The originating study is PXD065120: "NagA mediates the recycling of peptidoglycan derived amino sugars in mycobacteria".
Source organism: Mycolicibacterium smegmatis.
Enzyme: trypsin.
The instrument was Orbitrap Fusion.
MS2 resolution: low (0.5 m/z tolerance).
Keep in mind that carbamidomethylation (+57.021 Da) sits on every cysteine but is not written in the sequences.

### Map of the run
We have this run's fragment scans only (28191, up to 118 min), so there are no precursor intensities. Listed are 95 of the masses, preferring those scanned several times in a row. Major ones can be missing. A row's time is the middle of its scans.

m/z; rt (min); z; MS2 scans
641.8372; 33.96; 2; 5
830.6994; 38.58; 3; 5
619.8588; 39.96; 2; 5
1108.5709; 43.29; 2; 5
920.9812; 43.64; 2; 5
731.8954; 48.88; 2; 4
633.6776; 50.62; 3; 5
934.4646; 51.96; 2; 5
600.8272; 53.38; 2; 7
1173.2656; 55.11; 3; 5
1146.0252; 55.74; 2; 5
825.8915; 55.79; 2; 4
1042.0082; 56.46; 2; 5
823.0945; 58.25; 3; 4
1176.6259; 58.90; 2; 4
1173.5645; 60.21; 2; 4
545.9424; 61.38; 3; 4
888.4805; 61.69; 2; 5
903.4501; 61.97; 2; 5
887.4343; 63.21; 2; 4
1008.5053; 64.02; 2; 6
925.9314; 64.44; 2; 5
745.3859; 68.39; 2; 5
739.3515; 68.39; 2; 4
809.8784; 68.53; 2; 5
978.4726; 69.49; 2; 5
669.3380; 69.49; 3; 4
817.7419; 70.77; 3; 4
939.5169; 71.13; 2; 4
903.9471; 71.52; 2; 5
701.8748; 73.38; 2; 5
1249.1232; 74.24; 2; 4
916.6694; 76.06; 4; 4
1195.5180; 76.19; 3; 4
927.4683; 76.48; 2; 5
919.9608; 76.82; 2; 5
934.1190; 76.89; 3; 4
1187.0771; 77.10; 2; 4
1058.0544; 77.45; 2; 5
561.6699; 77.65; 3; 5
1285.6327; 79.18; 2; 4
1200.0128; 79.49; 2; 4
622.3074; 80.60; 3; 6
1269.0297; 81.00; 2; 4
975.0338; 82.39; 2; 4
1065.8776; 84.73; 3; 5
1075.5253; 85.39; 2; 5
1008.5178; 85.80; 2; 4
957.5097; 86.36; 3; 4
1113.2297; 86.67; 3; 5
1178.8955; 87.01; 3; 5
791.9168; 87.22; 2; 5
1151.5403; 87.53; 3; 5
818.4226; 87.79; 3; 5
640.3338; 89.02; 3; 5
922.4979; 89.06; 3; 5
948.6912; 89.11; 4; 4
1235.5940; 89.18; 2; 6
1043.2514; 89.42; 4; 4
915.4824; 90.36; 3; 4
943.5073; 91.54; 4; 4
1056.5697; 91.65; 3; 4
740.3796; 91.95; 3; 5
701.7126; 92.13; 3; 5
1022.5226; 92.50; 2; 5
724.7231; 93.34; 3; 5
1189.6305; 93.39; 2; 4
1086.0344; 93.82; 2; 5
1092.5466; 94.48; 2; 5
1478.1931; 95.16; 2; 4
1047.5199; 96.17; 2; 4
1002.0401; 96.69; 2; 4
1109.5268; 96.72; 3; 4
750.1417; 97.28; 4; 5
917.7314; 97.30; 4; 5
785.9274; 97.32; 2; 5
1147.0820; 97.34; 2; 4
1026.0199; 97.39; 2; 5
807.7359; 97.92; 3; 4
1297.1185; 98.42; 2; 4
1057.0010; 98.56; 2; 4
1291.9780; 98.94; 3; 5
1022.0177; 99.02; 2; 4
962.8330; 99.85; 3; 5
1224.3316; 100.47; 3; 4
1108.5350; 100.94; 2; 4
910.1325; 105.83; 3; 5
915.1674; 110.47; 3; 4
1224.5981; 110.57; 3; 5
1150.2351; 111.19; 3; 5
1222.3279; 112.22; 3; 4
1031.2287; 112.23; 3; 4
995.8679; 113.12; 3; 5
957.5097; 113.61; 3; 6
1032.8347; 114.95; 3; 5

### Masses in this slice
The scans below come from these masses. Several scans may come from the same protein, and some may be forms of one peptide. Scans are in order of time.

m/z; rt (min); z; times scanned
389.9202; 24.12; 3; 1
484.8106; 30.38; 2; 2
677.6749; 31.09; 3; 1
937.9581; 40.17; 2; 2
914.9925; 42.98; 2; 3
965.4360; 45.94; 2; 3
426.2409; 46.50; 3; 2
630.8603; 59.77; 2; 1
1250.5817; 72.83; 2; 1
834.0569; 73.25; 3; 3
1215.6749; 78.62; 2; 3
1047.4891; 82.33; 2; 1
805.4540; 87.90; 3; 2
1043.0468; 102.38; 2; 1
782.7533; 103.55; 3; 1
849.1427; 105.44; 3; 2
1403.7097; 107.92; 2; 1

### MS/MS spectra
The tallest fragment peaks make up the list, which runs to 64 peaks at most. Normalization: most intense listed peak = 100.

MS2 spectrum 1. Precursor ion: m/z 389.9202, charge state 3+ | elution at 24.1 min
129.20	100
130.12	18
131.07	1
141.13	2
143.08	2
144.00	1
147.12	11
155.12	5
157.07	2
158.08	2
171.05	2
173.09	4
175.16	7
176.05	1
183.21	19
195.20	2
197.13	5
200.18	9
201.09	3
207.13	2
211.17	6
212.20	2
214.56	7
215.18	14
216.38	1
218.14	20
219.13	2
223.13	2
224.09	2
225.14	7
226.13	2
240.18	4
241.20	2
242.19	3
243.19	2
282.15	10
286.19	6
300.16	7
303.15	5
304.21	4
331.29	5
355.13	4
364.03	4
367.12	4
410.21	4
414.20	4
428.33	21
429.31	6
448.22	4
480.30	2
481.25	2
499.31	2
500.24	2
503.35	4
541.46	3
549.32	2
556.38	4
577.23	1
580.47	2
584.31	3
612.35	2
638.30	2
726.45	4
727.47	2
Top candidate: AKELGLKPIAK - near certain, 99%
From: Acyl-CoA dehydrogenase (MSMEG_5199, A0R2Q7)
Interpreted peaks: {"129.20": "y1-H2O", "428.33": "y4", "218.14": "y2", "183.21": "b2-NH3", "147.12": "y1", "200.18": "b2", "429.31": "y4 M+1", "331.29": "y3", "726.45": "y7", "556.38": "y5", "481.25": "b5-H2O", "499.31": "b5", "727.47": "y7 M+1", "612.35": "b6"}

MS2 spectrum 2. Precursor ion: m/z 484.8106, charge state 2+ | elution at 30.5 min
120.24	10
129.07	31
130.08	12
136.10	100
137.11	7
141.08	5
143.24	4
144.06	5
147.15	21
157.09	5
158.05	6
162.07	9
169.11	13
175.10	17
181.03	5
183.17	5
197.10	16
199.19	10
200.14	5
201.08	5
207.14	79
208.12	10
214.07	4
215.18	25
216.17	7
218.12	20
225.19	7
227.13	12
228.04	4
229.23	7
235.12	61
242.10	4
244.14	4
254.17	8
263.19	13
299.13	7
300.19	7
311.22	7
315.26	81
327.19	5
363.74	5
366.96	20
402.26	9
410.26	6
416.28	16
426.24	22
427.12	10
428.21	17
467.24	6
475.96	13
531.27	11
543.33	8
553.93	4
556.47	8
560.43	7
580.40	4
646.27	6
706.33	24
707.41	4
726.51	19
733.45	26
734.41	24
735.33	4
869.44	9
Compared with scan 1, the neutral mass is about 199.13 Da lighter. Recurring here: that scan's y1, y2, y4, y5 and y7. Shifted by that mass: scan 1's b5 to 300.19 (b3 here).
Top candidate: ELGLKPIAK - near certain, 99%
From: Acyl-CoA dehydrogenase (MSMEG_5199, A0R2Q7)
Interpreted peaks: {"129.07": "y1-H2O", "733.45": "b7-H2O", "215.18": "a2", "147.15": "y1", "218.12": "y2", "726.51": "y7", "428.21": "y4", "475.96": "prec-H2O^2", "556.47": "y5", "225.19": "b2-H2O", "300.19": "b3", "410.26": "y4-H2O", "201.08": "y2-NH3", "363.74": "y7^2"}

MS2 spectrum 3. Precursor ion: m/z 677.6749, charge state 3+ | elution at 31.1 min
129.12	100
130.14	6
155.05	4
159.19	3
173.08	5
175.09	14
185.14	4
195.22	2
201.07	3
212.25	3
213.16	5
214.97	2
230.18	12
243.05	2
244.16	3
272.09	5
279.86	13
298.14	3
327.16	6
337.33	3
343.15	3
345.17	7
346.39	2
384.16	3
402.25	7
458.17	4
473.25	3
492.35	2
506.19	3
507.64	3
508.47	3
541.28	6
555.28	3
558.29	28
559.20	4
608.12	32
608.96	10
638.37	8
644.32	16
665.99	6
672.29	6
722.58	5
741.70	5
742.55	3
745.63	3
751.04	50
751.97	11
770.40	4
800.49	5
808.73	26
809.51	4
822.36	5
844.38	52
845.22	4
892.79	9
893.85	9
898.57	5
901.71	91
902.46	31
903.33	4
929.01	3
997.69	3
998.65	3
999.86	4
Top candidate: TKDADGNDTVVLEDGGIRR - near certain, 99%
From: Acyl-CoA dehydrogenase (MSMEG_5199, A0R2Q7)
Interpreted peaks: {"901.71": "y17^2", "844.38": "y16^2", "751.04": "y14^2", "608.12": "y11^2", "558.29": "y5", "808.73": "y15^2", "644.32": "y18^3", "175.09": "y1", "279.86": "y5^2", "230.18": "b2", "892.79": "y17-H2O^2 or y17-NH3^2", "638.37": "y18-H2O^3 or y18-NH3^3", "345.17": "b3", "327.16": "b3-H2O", "722.58": "y13^2", "559.20": "y5 M+1", "929.01": "b18^2"}

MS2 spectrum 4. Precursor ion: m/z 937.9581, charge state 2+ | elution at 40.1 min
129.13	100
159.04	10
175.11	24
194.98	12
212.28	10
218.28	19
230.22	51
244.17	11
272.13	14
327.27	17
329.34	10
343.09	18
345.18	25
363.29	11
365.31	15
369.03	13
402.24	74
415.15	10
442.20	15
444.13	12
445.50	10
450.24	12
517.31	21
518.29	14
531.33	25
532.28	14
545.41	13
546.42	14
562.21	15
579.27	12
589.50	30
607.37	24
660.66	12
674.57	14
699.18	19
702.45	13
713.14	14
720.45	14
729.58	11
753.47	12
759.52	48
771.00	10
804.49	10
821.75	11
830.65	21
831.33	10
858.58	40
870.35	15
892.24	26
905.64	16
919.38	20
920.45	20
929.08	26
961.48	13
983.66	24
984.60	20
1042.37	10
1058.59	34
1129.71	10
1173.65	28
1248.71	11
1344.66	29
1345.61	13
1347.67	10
Relative to scan 3, this peptide measures about 156.10 Da lighter. The peaks in common include scan 3's b2 and y1. Moved by the same mass: scan 3's y5 to 402.24 (y4 here).
Top candidate: TKDADGNDTVVLEDGGIR - near certain, 99%
From: Acyl-CoA dehydrogenase (MSMEG_5199, A0R2Q7)
Interpreted peaks: {"402.24": "y4", "230.22": "b2", "759.52": "y7", "858.58": "y8", "1058.59": "y10", "1344.66": "y13", "1173.65": "y11", "929.08": "prec-H2O^2", "345.18": "b3 or y3", "531.33": "b5", "175.11": "y1", "517.31": "y5", "327.27": "y3-H2O or b3-H2O", "702.45": "b7", "1345.61": "y13 M+1"}

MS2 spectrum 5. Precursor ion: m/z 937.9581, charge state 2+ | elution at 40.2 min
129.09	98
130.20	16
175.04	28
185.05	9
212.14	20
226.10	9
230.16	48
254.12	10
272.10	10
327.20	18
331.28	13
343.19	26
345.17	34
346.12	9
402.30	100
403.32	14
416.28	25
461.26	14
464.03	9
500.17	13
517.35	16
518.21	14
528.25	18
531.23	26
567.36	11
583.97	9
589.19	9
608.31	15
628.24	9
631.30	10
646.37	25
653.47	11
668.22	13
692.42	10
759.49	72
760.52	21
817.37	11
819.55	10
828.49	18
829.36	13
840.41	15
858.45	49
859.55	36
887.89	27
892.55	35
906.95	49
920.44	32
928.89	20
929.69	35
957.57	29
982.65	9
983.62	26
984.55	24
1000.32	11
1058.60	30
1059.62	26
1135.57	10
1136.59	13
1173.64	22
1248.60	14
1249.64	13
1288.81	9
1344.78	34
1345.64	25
The same precursor as scan 4 and at about the same time. The peaks in common include that scan's y1, y4, y5, y7, y8, y10, y11 and y13.
Top candidate: TKDADGNDTVVLEDGGIR - near certain, 99%
From: Acyl-CoA dehydrogenase (MSMEG_5199, A0R2Q7)
Interpreted peaks: {"402.30": "y4", "759.49": "y7", "858.45": "y8", "230.16": "b2", "345.17": "b3 or y3", "1344.78": "y13", "1058.60": "y10", "957.57": "y9", "175.04": "y1", "531.23": "b5", "646.37": "y6", "1345.64": "y13 M+1", "416.28": "b4", "1173.64": "y11", "760.52": "y7 M+1", "928.89": "prec-H2O^2", "212.14": "b2-H2O", "327.20": "b3-H2O or y3-H2O", "517.35": "y5", "403.32": "y4 M+1", "817.37": "b8"}

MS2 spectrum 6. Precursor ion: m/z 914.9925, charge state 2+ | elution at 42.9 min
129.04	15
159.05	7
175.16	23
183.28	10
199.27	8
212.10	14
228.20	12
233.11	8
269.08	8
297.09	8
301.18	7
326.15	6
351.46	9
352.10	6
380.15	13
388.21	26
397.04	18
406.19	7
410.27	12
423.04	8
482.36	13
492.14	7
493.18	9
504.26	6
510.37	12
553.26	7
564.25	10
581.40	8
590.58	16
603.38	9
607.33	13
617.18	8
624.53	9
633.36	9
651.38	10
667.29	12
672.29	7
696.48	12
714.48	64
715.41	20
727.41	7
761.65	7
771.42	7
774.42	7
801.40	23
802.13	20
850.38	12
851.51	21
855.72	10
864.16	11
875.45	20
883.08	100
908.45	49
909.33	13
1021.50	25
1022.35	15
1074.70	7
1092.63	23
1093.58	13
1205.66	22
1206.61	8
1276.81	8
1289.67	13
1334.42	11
Top candidate: LNPNGGAIALGHPLGGSGAR - near certain, 99%
From: Acyl-CoA dehydrogenase (MSMEG_5199, A0R2Q7)
Interpreted peaks: {"714.48": "y8", "908.45": "y10", "1021.50": "y11", "1092.63": "y12", "801.40": "y18^2", "175.16": "y1", "1205.66": "y13", "851.51": "y9", "715.41": "y8 M+1", "1022.35": "y11 M+1", "1093.58": "y12 M+1", "607.33": "b7-NH3", "909.33": "y10 M+1", "228.20": "b2", "603.38": "y13^2", "1206.61": "y13 M+1", "1276.81": "y14", "297.09": "a3", "553.26": "b6", "1074.70": "y12-H2O", "504.26": "y6"}

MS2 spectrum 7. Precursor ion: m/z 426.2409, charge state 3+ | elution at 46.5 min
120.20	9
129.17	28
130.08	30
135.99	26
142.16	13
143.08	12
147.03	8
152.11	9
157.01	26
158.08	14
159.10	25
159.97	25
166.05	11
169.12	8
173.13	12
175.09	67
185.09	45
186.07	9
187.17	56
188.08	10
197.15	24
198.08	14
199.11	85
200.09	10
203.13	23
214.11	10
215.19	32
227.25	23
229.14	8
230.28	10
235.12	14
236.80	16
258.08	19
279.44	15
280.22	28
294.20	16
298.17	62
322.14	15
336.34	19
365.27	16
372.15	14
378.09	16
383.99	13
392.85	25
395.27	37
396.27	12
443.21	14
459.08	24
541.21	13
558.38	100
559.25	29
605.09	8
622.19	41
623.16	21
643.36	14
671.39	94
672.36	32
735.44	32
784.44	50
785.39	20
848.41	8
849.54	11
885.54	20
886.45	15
Top candidate: ILTTLLYHM[Oxidation]R - near certain, 99%
From: Acyl-CoA dehydrogenase (MSMEG_5199, A0R2Q7)
Interpreted peaks: {"199.11": "a2", "175.09": "y1", "622.19": "y4", "735.44": "y5", "157.01": "y1-H2O", "135.99": "immonium Y", "459.08": "y3", "227.25": "b2", "623.16": "y4 M+1", "322.14": "y2", "230.28": "y3^2", "848.41": "y6"}

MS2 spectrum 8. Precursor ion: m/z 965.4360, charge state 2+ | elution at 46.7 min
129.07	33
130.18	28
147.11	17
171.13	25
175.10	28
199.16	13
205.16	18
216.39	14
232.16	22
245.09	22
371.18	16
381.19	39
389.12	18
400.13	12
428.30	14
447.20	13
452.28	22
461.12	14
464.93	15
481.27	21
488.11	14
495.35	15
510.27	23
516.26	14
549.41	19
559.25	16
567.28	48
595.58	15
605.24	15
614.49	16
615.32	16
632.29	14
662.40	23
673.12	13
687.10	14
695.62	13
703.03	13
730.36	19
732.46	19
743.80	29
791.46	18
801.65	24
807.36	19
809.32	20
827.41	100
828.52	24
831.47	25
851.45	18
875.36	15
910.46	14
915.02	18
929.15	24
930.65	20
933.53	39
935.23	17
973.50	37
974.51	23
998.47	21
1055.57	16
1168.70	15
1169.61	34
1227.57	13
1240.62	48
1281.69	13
Top candidate: TPM[Oxidation]GSSLANGGNPYGESFK - near certain, 99%
From: Acyl-CoA dehydrogenase (MSMEG_5199, A0R2Q7)
Interpreted peaks: {"827.41": "y7", "1240.62": "y12", "567.28": "y5", "381.19": "y3", "1169.61": "y11", "129.07": "y1-H2O", "171.13": "a2", "828.52": "y7 M+1", "510.27": "y4", "662.40": "a7", "998.47": "y9", "730.36": "y6", "915.02": "y18^2", "147.11": "y1", "1055.57": "y10", "559.25": "b6-H2O", "875.36": "b9", "199.16": "b2"}

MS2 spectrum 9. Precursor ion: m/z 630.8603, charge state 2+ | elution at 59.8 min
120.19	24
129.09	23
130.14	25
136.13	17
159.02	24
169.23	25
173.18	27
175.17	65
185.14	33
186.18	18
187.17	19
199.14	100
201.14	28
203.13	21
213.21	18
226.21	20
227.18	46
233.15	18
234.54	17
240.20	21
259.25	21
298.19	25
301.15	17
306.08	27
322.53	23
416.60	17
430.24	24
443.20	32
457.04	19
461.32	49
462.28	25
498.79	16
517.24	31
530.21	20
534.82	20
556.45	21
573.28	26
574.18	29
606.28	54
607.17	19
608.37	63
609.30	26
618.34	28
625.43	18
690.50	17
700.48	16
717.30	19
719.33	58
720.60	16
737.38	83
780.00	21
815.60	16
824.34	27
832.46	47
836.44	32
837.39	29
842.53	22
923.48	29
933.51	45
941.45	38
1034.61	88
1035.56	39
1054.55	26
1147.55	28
Compared with scan 7, this peptide measures about 15.99 Da lighter. Recurring here: that scan's b2 and y1. Moved by the same mass: that scan's y2 to 306.08, y3 to 443.20, y4 to 606.28, y5 to 719.33, y6 to 832.46.
Top candidate: ILTTLLYHMR - near certain, 99%
From: Acyl-CoA dehydrogenase (MSMEG_5199, A0R2Q7)
Interpreted peaks: {"199.14": "a2", "1034.61": "y8", "175.17": "y1", "719.33": "y5", "606.28": "y4", "832.46": "y6", "227.18": "b2", "933.51": "y7", "1035.56": "y8 M+1", "443.20": "y3", "1147.55": "y9", "306.08": "y2", "607.17": "y4 M+1", "136.13": "immonium Y"}

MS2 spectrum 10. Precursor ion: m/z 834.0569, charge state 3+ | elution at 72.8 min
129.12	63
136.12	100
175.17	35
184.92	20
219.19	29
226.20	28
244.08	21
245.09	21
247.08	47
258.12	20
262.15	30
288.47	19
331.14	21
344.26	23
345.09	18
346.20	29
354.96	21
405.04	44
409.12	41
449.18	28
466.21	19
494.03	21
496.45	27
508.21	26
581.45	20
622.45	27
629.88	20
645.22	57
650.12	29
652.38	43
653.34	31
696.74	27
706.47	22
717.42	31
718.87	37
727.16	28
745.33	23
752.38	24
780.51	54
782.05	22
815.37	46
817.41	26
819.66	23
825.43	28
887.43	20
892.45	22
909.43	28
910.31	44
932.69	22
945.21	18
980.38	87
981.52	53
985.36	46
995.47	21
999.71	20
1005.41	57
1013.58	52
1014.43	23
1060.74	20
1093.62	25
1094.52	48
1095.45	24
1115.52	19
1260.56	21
Top candidate: YDKTPNQGVGAEM[Oxidation]IAEQWGFSR - near certain, 99%
From: Acyl-CoA dehydrogenase (MSMEG_5199, A0R2Q7)
Interpreted peaks: {"136.12": "immonium Y", "980.38": "y8", "780.51": "y6", "981.52": "y8 M+1", "652.38": "y5", "409.12": "y3", "175.17": "y1", "262.15": "y2", "449.18": "y4-NH3", "909.43": "y7", "508.21": "b4", "1093.62": "y9", "892.45": "y7-NH3", "244.08": "y2-H2O", "1260.56": "b12", "887.43": "b8-NH3", "466.21": "y4"}

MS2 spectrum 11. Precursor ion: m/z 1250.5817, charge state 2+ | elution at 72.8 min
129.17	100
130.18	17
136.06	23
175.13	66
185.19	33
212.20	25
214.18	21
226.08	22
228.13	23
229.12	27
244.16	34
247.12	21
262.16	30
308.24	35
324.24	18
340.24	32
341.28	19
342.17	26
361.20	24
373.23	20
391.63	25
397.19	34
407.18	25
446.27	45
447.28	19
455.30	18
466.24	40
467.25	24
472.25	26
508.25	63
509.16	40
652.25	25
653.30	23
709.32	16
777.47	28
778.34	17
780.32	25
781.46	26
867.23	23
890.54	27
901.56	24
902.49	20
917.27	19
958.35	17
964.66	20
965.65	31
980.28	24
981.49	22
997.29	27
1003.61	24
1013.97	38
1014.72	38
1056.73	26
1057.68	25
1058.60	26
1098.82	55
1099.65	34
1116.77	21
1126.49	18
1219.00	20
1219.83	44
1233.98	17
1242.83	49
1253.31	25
The same neutral mass as scan 10, in a different charge state and at about the same time. Recurring here: scan 10's b4, y1, y2, y4, y5, y6 and y8.
Top candidate: YDKTPNQGVGAEM[Oxidation]IAEQWGFSR - very likely, 90%
From: Acyl-CoA dehydrogenase (MSMEG_5199, A0R2Q7)
Interpreted peaks: {"175.13": "y1", "508.25": "b4", "466.24": "y4", "262.16": "y2", "997.29": "y18^2", "780.32": "y6", "407.18": "b3", "652.25": "y5", "980.28": "y8", "1003.61": "b9"}

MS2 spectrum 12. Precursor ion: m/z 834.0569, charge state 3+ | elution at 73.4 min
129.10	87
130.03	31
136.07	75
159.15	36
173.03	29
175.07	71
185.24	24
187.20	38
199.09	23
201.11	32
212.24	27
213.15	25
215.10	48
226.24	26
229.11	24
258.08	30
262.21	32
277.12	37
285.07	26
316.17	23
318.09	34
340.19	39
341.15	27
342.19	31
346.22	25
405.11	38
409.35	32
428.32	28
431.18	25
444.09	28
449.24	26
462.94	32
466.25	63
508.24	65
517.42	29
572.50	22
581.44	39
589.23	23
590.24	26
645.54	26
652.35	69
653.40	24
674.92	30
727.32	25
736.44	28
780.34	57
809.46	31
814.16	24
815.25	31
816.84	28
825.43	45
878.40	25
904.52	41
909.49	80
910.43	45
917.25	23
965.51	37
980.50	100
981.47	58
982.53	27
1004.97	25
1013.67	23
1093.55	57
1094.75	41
Same precursor as scan 10. The peaks in common include scan 10's y2, y3, y4, y5, y6, y7, y8 and y9.
Top candidate: YDKTPNQGVGAEM[Oxidation]IAEQWGFSR - near certain, 99%
From: Acyl-CoA dehydrogenase (MSMEG_5199, A0R2Q7)
Interpreted peaks: {"980.50": "y8", "909.49": "y7", "136.07": "immonium Y", "175.07": "y1", "652.35": "y5", "508.24": "b4", "466.25": "y4", "981.47": "y8 M+1", "780.34": "y6", "1093.55": "y9", "910.43": "y7 M+1", "904.52": "b8", "1094.75": "y9 M+1", "159.15": "immonium W", "262.21": "y2", "409.35": "y3", "449.24": "y4-NH3", "653.40": "y5 M+1"}

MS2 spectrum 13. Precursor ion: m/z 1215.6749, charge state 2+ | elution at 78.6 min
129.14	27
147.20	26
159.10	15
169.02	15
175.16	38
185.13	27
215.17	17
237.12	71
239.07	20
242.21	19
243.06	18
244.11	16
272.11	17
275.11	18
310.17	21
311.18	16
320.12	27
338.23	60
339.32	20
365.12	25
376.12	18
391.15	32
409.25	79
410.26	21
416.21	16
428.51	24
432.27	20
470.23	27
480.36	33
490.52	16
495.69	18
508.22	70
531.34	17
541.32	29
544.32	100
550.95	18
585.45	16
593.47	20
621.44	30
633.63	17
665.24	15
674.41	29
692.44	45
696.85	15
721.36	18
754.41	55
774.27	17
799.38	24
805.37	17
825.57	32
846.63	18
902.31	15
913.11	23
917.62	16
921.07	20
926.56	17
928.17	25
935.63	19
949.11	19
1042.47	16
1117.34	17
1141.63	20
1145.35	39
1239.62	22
Top candidate: VHTAVLAGADPVIM[Oxidation]LTAPIPATQK - near certain, 99%
From: Acyl-CoA dehydrogenase (MSMEG_5199, A0R2Q7)
Interpreted peaks: {"544.32": "y5", "409.25": "b4", "237.12": "b2", "508.22": "b5", "338.23": "b3", "754.41": "y7", "692.44": "b7", "480.36": "a5", "391.15": "b4-H2O", "825.57": "y8", "621.44": "b6", "674.41": "b7-H2O", "129.14": "y1-H2O", "320.12": "b3-H2O", "147.20": "y1", "310.17": "a3", "410.26": "b4 M+1", "593.47": "a6", "935.63": "b10", "275.11": "y2", "376.12": "y3", "926.56": "y9"}

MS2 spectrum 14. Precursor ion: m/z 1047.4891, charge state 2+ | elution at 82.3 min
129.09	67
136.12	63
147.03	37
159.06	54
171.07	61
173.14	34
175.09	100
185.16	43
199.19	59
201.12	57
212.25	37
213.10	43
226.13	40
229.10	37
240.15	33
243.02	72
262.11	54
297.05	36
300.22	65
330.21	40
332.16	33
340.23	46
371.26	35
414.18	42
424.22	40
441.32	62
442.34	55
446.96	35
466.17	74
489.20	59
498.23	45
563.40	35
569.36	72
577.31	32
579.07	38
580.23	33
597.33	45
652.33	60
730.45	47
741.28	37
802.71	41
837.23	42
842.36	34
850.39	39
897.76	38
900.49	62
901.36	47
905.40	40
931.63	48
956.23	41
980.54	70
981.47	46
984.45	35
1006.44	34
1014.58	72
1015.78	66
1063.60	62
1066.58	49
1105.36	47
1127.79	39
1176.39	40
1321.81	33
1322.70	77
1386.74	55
Compared with scan 11, the neutral mass is about 406.19 Da lighter. The peaks in common include that scan's y1, y2, y4, y5 and y8. Moved by the same mass: scan 11's b9 to 597.33 (b6 here).
Top candidate: TPNQGVGAEM[Oxidation]IAEQWGFSR - near certain, 99%
From: Acyl-CoA dehydrogenase (MSMEG_5199, A0R2Q7)
Interpreted peaks: {"175.09": "y1", "466.17": "y4", "980.54": "y8", "441.32": "b4", "171.07": "a2", "652.33": "y5", "199.19": "b2", "159.06": "immonium W", "262.11": "y2", "981.47": "y8 M+1", "498.23": "b5", "597.33": "b6", "424.22": "b4-NH3"}

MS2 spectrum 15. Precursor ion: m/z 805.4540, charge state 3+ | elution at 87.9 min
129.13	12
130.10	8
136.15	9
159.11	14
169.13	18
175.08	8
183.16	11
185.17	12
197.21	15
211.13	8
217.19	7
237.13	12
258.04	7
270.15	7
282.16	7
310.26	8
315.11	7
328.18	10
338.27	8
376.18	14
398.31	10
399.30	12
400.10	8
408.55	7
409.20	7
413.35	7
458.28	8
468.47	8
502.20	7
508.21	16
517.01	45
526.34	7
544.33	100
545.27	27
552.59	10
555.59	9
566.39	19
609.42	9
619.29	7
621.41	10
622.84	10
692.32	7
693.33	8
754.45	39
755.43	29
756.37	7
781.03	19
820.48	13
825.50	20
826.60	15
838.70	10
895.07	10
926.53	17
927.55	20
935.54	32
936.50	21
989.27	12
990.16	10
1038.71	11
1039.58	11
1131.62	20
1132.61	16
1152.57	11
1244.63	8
Compared with scan 13, this peptide measures about 16.00 Da lighter. Shared peaks include that scan's b6, b7, b10, y3, y5, y7, y8 and y9.
Top candidate: VHTAVLAGADPVIMLTAPIPATQK - near certain, 99%
From: Acyl-CoA dehydrogenase (MSMEG_5199, A0R2Q7)
Interpreted peaks: {"544.33": "y5", "517.01": "b11^2", "754.45": "y7", "935.54": "b10", "545.27": "y5 M+1", "936.50": "b10 M+1", "825.50": "y8", "1131.62": "b12", "566.39": "b12^2", "926.53": "y9", "508.21": "b5", "1132.61": "b12 M+1", "376.18": "y3", "820.48": "b9", "129.13": "y1-H2O", "237.13": "b2", "1152.57": "y11-H2O", "621.41": "b6", "622.84": "b13^2", "310.26": "a3", "338.27": "b3", "468.47": "b10^2", "1244.63": "b13", "526.34": "y5-H2O", "692.32": "b7", "409.20": "b4", "413.35": "y8^2"}

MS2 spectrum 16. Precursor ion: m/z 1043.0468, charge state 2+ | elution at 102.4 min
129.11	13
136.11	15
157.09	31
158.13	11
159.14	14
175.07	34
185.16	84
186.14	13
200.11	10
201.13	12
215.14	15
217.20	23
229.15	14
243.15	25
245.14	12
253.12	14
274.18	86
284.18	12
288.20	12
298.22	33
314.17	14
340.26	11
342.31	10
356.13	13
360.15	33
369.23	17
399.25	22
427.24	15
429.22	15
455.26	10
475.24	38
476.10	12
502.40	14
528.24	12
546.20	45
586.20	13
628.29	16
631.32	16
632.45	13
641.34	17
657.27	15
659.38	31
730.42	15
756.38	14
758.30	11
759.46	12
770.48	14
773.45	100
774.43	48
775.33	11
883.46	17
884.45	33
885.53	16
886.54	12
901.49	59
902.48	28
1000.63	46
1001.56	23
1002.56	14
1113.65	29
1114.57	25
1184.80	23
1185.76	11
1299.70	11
Top candidate: LALEPFDDALVQPSSIDVR - near certain, 99%
From: dCTP deaminase, dUMP-forming (dcd, A0QQ98)
Interpreted peaks: {"773.45": "y7", "274.18": "y2", "185.16": "b2", "901.49": "y8 or b8", "774.43": "y7 M+1", "1000.63": "y9", "175.07": "y1", "298.22": "b3", "157.09": "a2", "659.38": "y6-NH3", "1113.65": "y10", "1114.57": "y10 M+1", "1184.80": "y11 or b11", "1001.56": "y9 M+1", "399.25": "a4", "883.46": "b8-H2O or y8-H2O", "427.24": "b4", "756.38": "y7-NH3", "502.40": "y4", "1299.70": "y12"}

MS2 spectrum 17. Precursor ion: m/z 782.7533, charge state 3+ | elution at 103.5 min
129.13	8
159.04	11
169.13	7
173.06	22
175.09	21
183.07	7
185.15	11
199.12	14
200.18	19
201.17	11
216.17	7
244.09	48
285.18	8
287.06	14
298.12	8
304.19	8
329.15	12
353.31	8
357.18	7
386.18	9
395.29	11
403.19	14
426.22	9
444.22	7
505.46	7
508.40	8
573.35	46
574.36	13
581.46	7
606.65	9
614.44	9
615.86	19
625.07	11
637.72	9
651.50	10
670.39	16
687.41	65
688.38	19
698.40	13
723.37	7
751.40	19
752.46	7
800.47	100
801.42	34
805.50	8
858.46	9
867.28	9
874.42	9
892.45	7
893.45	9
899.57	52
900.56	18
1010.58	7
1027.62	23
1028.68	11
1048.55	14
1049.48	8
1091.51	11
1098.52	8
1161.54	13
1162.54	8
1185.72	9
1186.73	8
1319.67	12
Top candidate: N[Deamidated]GALSGIHPAELSAQVLNGLVER - near certain, 98%
From: Acyl-CoA dehydrogenase (MSMEG_5199, A0R2Q7)
Interpreted peaks: {"800.47": "y7", "687.41": "y6", "899.57": "y8", "244.09": "b3", "573.35": "y5", "801.42": "y7 M+1", "1027.62": "y9", "173.06": "b2", "175.09": "y1", "615.86": "b13-H2O^2", "751.40": "b8", "688.38": "y6 M+1", "900.56": "y8 M+1", "670.39": "y6-NH3", "1048.55": "b11", "403.19": "y3", "287.06": "y2-NH3 or y5^2", "1161.54": "b12", "574.36": "y5 M+1", "1319.67": "b14", "329.15": "a4", "1028.68": "y9 M+1", "625.07": "b13^2", "651.50": "b14-H2O^2", "386.18": "y3-NH3", "614.44": "b7", "1185.72": "y11", "426.22": "b5-H2O", "867.28": "y16^2", "304.19": "y2", "1098.52": "y10", "1162.54": "b12 M+1", "1049.48": "b11 M+1", "1186.73": "y11 M+1", "216.17": "a3", "444.22": "b5", "357.18": "b4", "1010.58": "y9-NH3", "581.46": "b12^2", "723.37": "a8", "752.46": "b8 M+1"}

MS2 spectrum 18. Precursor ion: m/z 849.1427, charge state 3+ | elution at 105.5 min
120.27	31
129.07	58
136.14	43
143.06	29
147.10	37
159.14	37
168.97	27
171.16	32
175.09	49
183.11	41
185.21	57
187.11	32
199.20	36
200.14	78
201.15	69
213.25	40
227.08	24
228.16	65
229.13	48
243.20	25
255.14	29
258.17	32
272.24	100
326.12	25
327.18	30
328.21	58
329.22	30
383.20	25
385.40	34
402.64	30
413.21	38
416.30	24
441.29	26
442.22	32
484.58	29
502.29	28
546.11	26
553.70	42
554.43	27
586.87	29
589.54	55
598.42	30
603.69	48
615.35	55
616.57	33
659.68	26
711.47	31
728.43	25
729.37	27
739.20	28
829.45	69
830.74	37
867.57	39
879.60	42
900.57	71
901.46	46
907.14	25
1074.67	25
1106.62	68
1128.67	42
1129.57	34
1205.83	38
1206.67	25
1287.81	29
Top candidate: NLVGAFHQPAAVLVDLATLETLPR - near certain, 99%
From: 3-dehydroquinate synthase (aroB, I7G891)
Interpreted peaks: {"272.24": "y2", "200.14": "a2", "900.57": "y8", "829.45": "y7", "1106.62": "b11", "228.16": "b2", "615.35": "y5", "175.09": "y1", "603.69": "b12^2", "901.46": "y8 M+1", "1128.67": "y10", "867.57": "b8", "1205.83": "b12", "1129.57": "y10 M+1", "385.40": "y3", "120.27": "immonium F", "327.18": "b3", "598.42": "y5-NH3", "255.14": "y2-NH3", "659.68": "b13^2", "1206.67": "b12 M+1", "728.43": "y6"}

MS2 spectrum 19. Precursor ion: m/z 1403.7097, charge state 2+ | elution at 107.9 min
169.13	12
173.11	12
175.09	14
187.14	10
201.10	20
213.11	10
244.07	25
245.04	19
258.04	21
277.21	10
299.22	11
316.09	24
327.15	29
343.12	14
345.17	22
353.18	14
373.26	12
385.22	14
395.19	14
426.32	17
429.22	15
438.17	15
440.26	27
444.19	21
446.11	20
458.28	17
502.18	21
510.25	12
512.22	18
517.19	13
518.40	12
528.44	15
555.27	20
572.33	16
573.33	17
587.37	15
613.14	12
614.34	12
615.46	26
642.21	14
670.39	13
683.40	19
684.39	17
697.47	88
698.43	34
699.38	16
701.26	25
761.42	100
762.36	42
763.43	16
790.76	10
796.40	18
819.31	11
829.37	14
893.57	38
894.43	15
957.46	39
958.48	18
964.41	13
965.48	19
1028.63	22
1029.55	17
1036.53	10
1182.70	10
Top candidate: SGLSLDQIGAFEVNEAFAPVPM[Oxidation]AWLK - very likely, 90%
From: Acyl-CoA dehydrogenase (MSMEG_5199, A0R2Q7)
Interpreted peaks: {"761.42": "y6", "762.36": "y6 M+1", "957.46": "y8", "327.15": "b4-H2O", "440.26": "b5-H2O", "701.26": "b7", "345.17": "b4", "1028.63": "y9", "258.04": "b3", "446.11": "y3", "555.27": "b6-H2O", "683.40": "b7-H2O", "796.40": "b8-H2O", "958.48": "y8 M+1", "573.33": "b6", "458.28": "b5", "1029.55": "y9 M+1", "429.22": "y3-NH3", "517.19": "y4"}

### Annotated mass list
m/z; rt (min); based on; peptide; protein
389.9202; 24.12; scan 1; AKELGLKPIAK; Acyl-CoA dehydrogenase (A0R2Q7)
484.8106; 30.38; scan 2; ELGLKPIAK; Acyl-CoA dehydrogenase (A0R2Q7)
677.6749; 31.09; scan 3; TKDADGNDTVVLEDGGIRR; Acyl-CoA dehydrogenase (A0R2Q7)
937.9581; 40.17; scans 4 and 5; TKDADGNDTVVLEDGGIR; Acyl-CoA dehydrogenase (A0R2Q7)
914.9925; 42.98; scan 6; LNPNGGAIALGHPLGGSGAR; Acyl-CoA dehydrogenase (A0R2Q7)
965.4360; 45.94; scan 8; TPM[Oxidation]GSSLANGGNPYGESFK; Acyl-CoA dehydrogenase (A0R2Q7)
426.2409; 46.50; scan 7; ILTTLLYHM[Oxidation]R; Acyl-CoA dehydrogenase (A0R2Q7)
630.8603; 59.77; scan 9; ILTTLLYHMR; Acyl-CoA dehydrogenase (A0R2Q7)
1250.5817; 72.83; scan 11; YDKTPNQGVGAEM[Oxidation]IAEQWGFSR; Acyl-CoA dehydrogenase (A0R2Q7)
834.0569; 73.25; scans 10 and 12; YDKTPNQGVGAEM[Oxidation]IAEQWGFSR; Acyl-CoA dehydrogenase (A0R2Q7)
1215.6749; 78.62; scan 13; VHTAVLAGADPVIM[Oxidation]LTAPIPATQK; Acyl-CoA dehydrogenase (A0R2Q7)
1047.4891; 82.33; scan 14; TPNQGVGAEM[Oxidation]IAEQWGFSR; Acyl-CoA dehydrogenase (A0R2Q7)
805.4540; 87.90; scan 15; VHTAVLAGADPVIMLTAPIPATQK; Acyl-CoA dehydrogenase (A0R2Q7)
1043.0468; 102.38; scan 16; LALEPFDDALVQPSSIDVR; dcd
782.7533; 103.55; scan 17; N[Deamidated]GALSGIHPAELSAQVLNGLVER; Acyl-CoA dehydrogenase (A0R2Q7)
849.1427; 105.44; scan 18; NLVGAFHQPAAVLVDLATLETLPR; aroB
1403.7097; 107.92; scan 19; SGLSLDQIGAFEVNEAFAPVPM[Oxidation]AWLK; Acyl-CoA dehydrogenase (A0R2Q7)

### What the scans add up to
- Scans 1, 2, 3, 4, 5, 6, 7, 8, 9, 10, 11, 12, 13, 14, 15, 17 and 19: 12 peptides of Acyl-CoA dehydrogenase (MSMEG_5199, A0R2Q7). These scans cover residues 18-40, 122-140, 143-164, 196-214, 257-291, 296-321 and 330-359 of its 385 residues.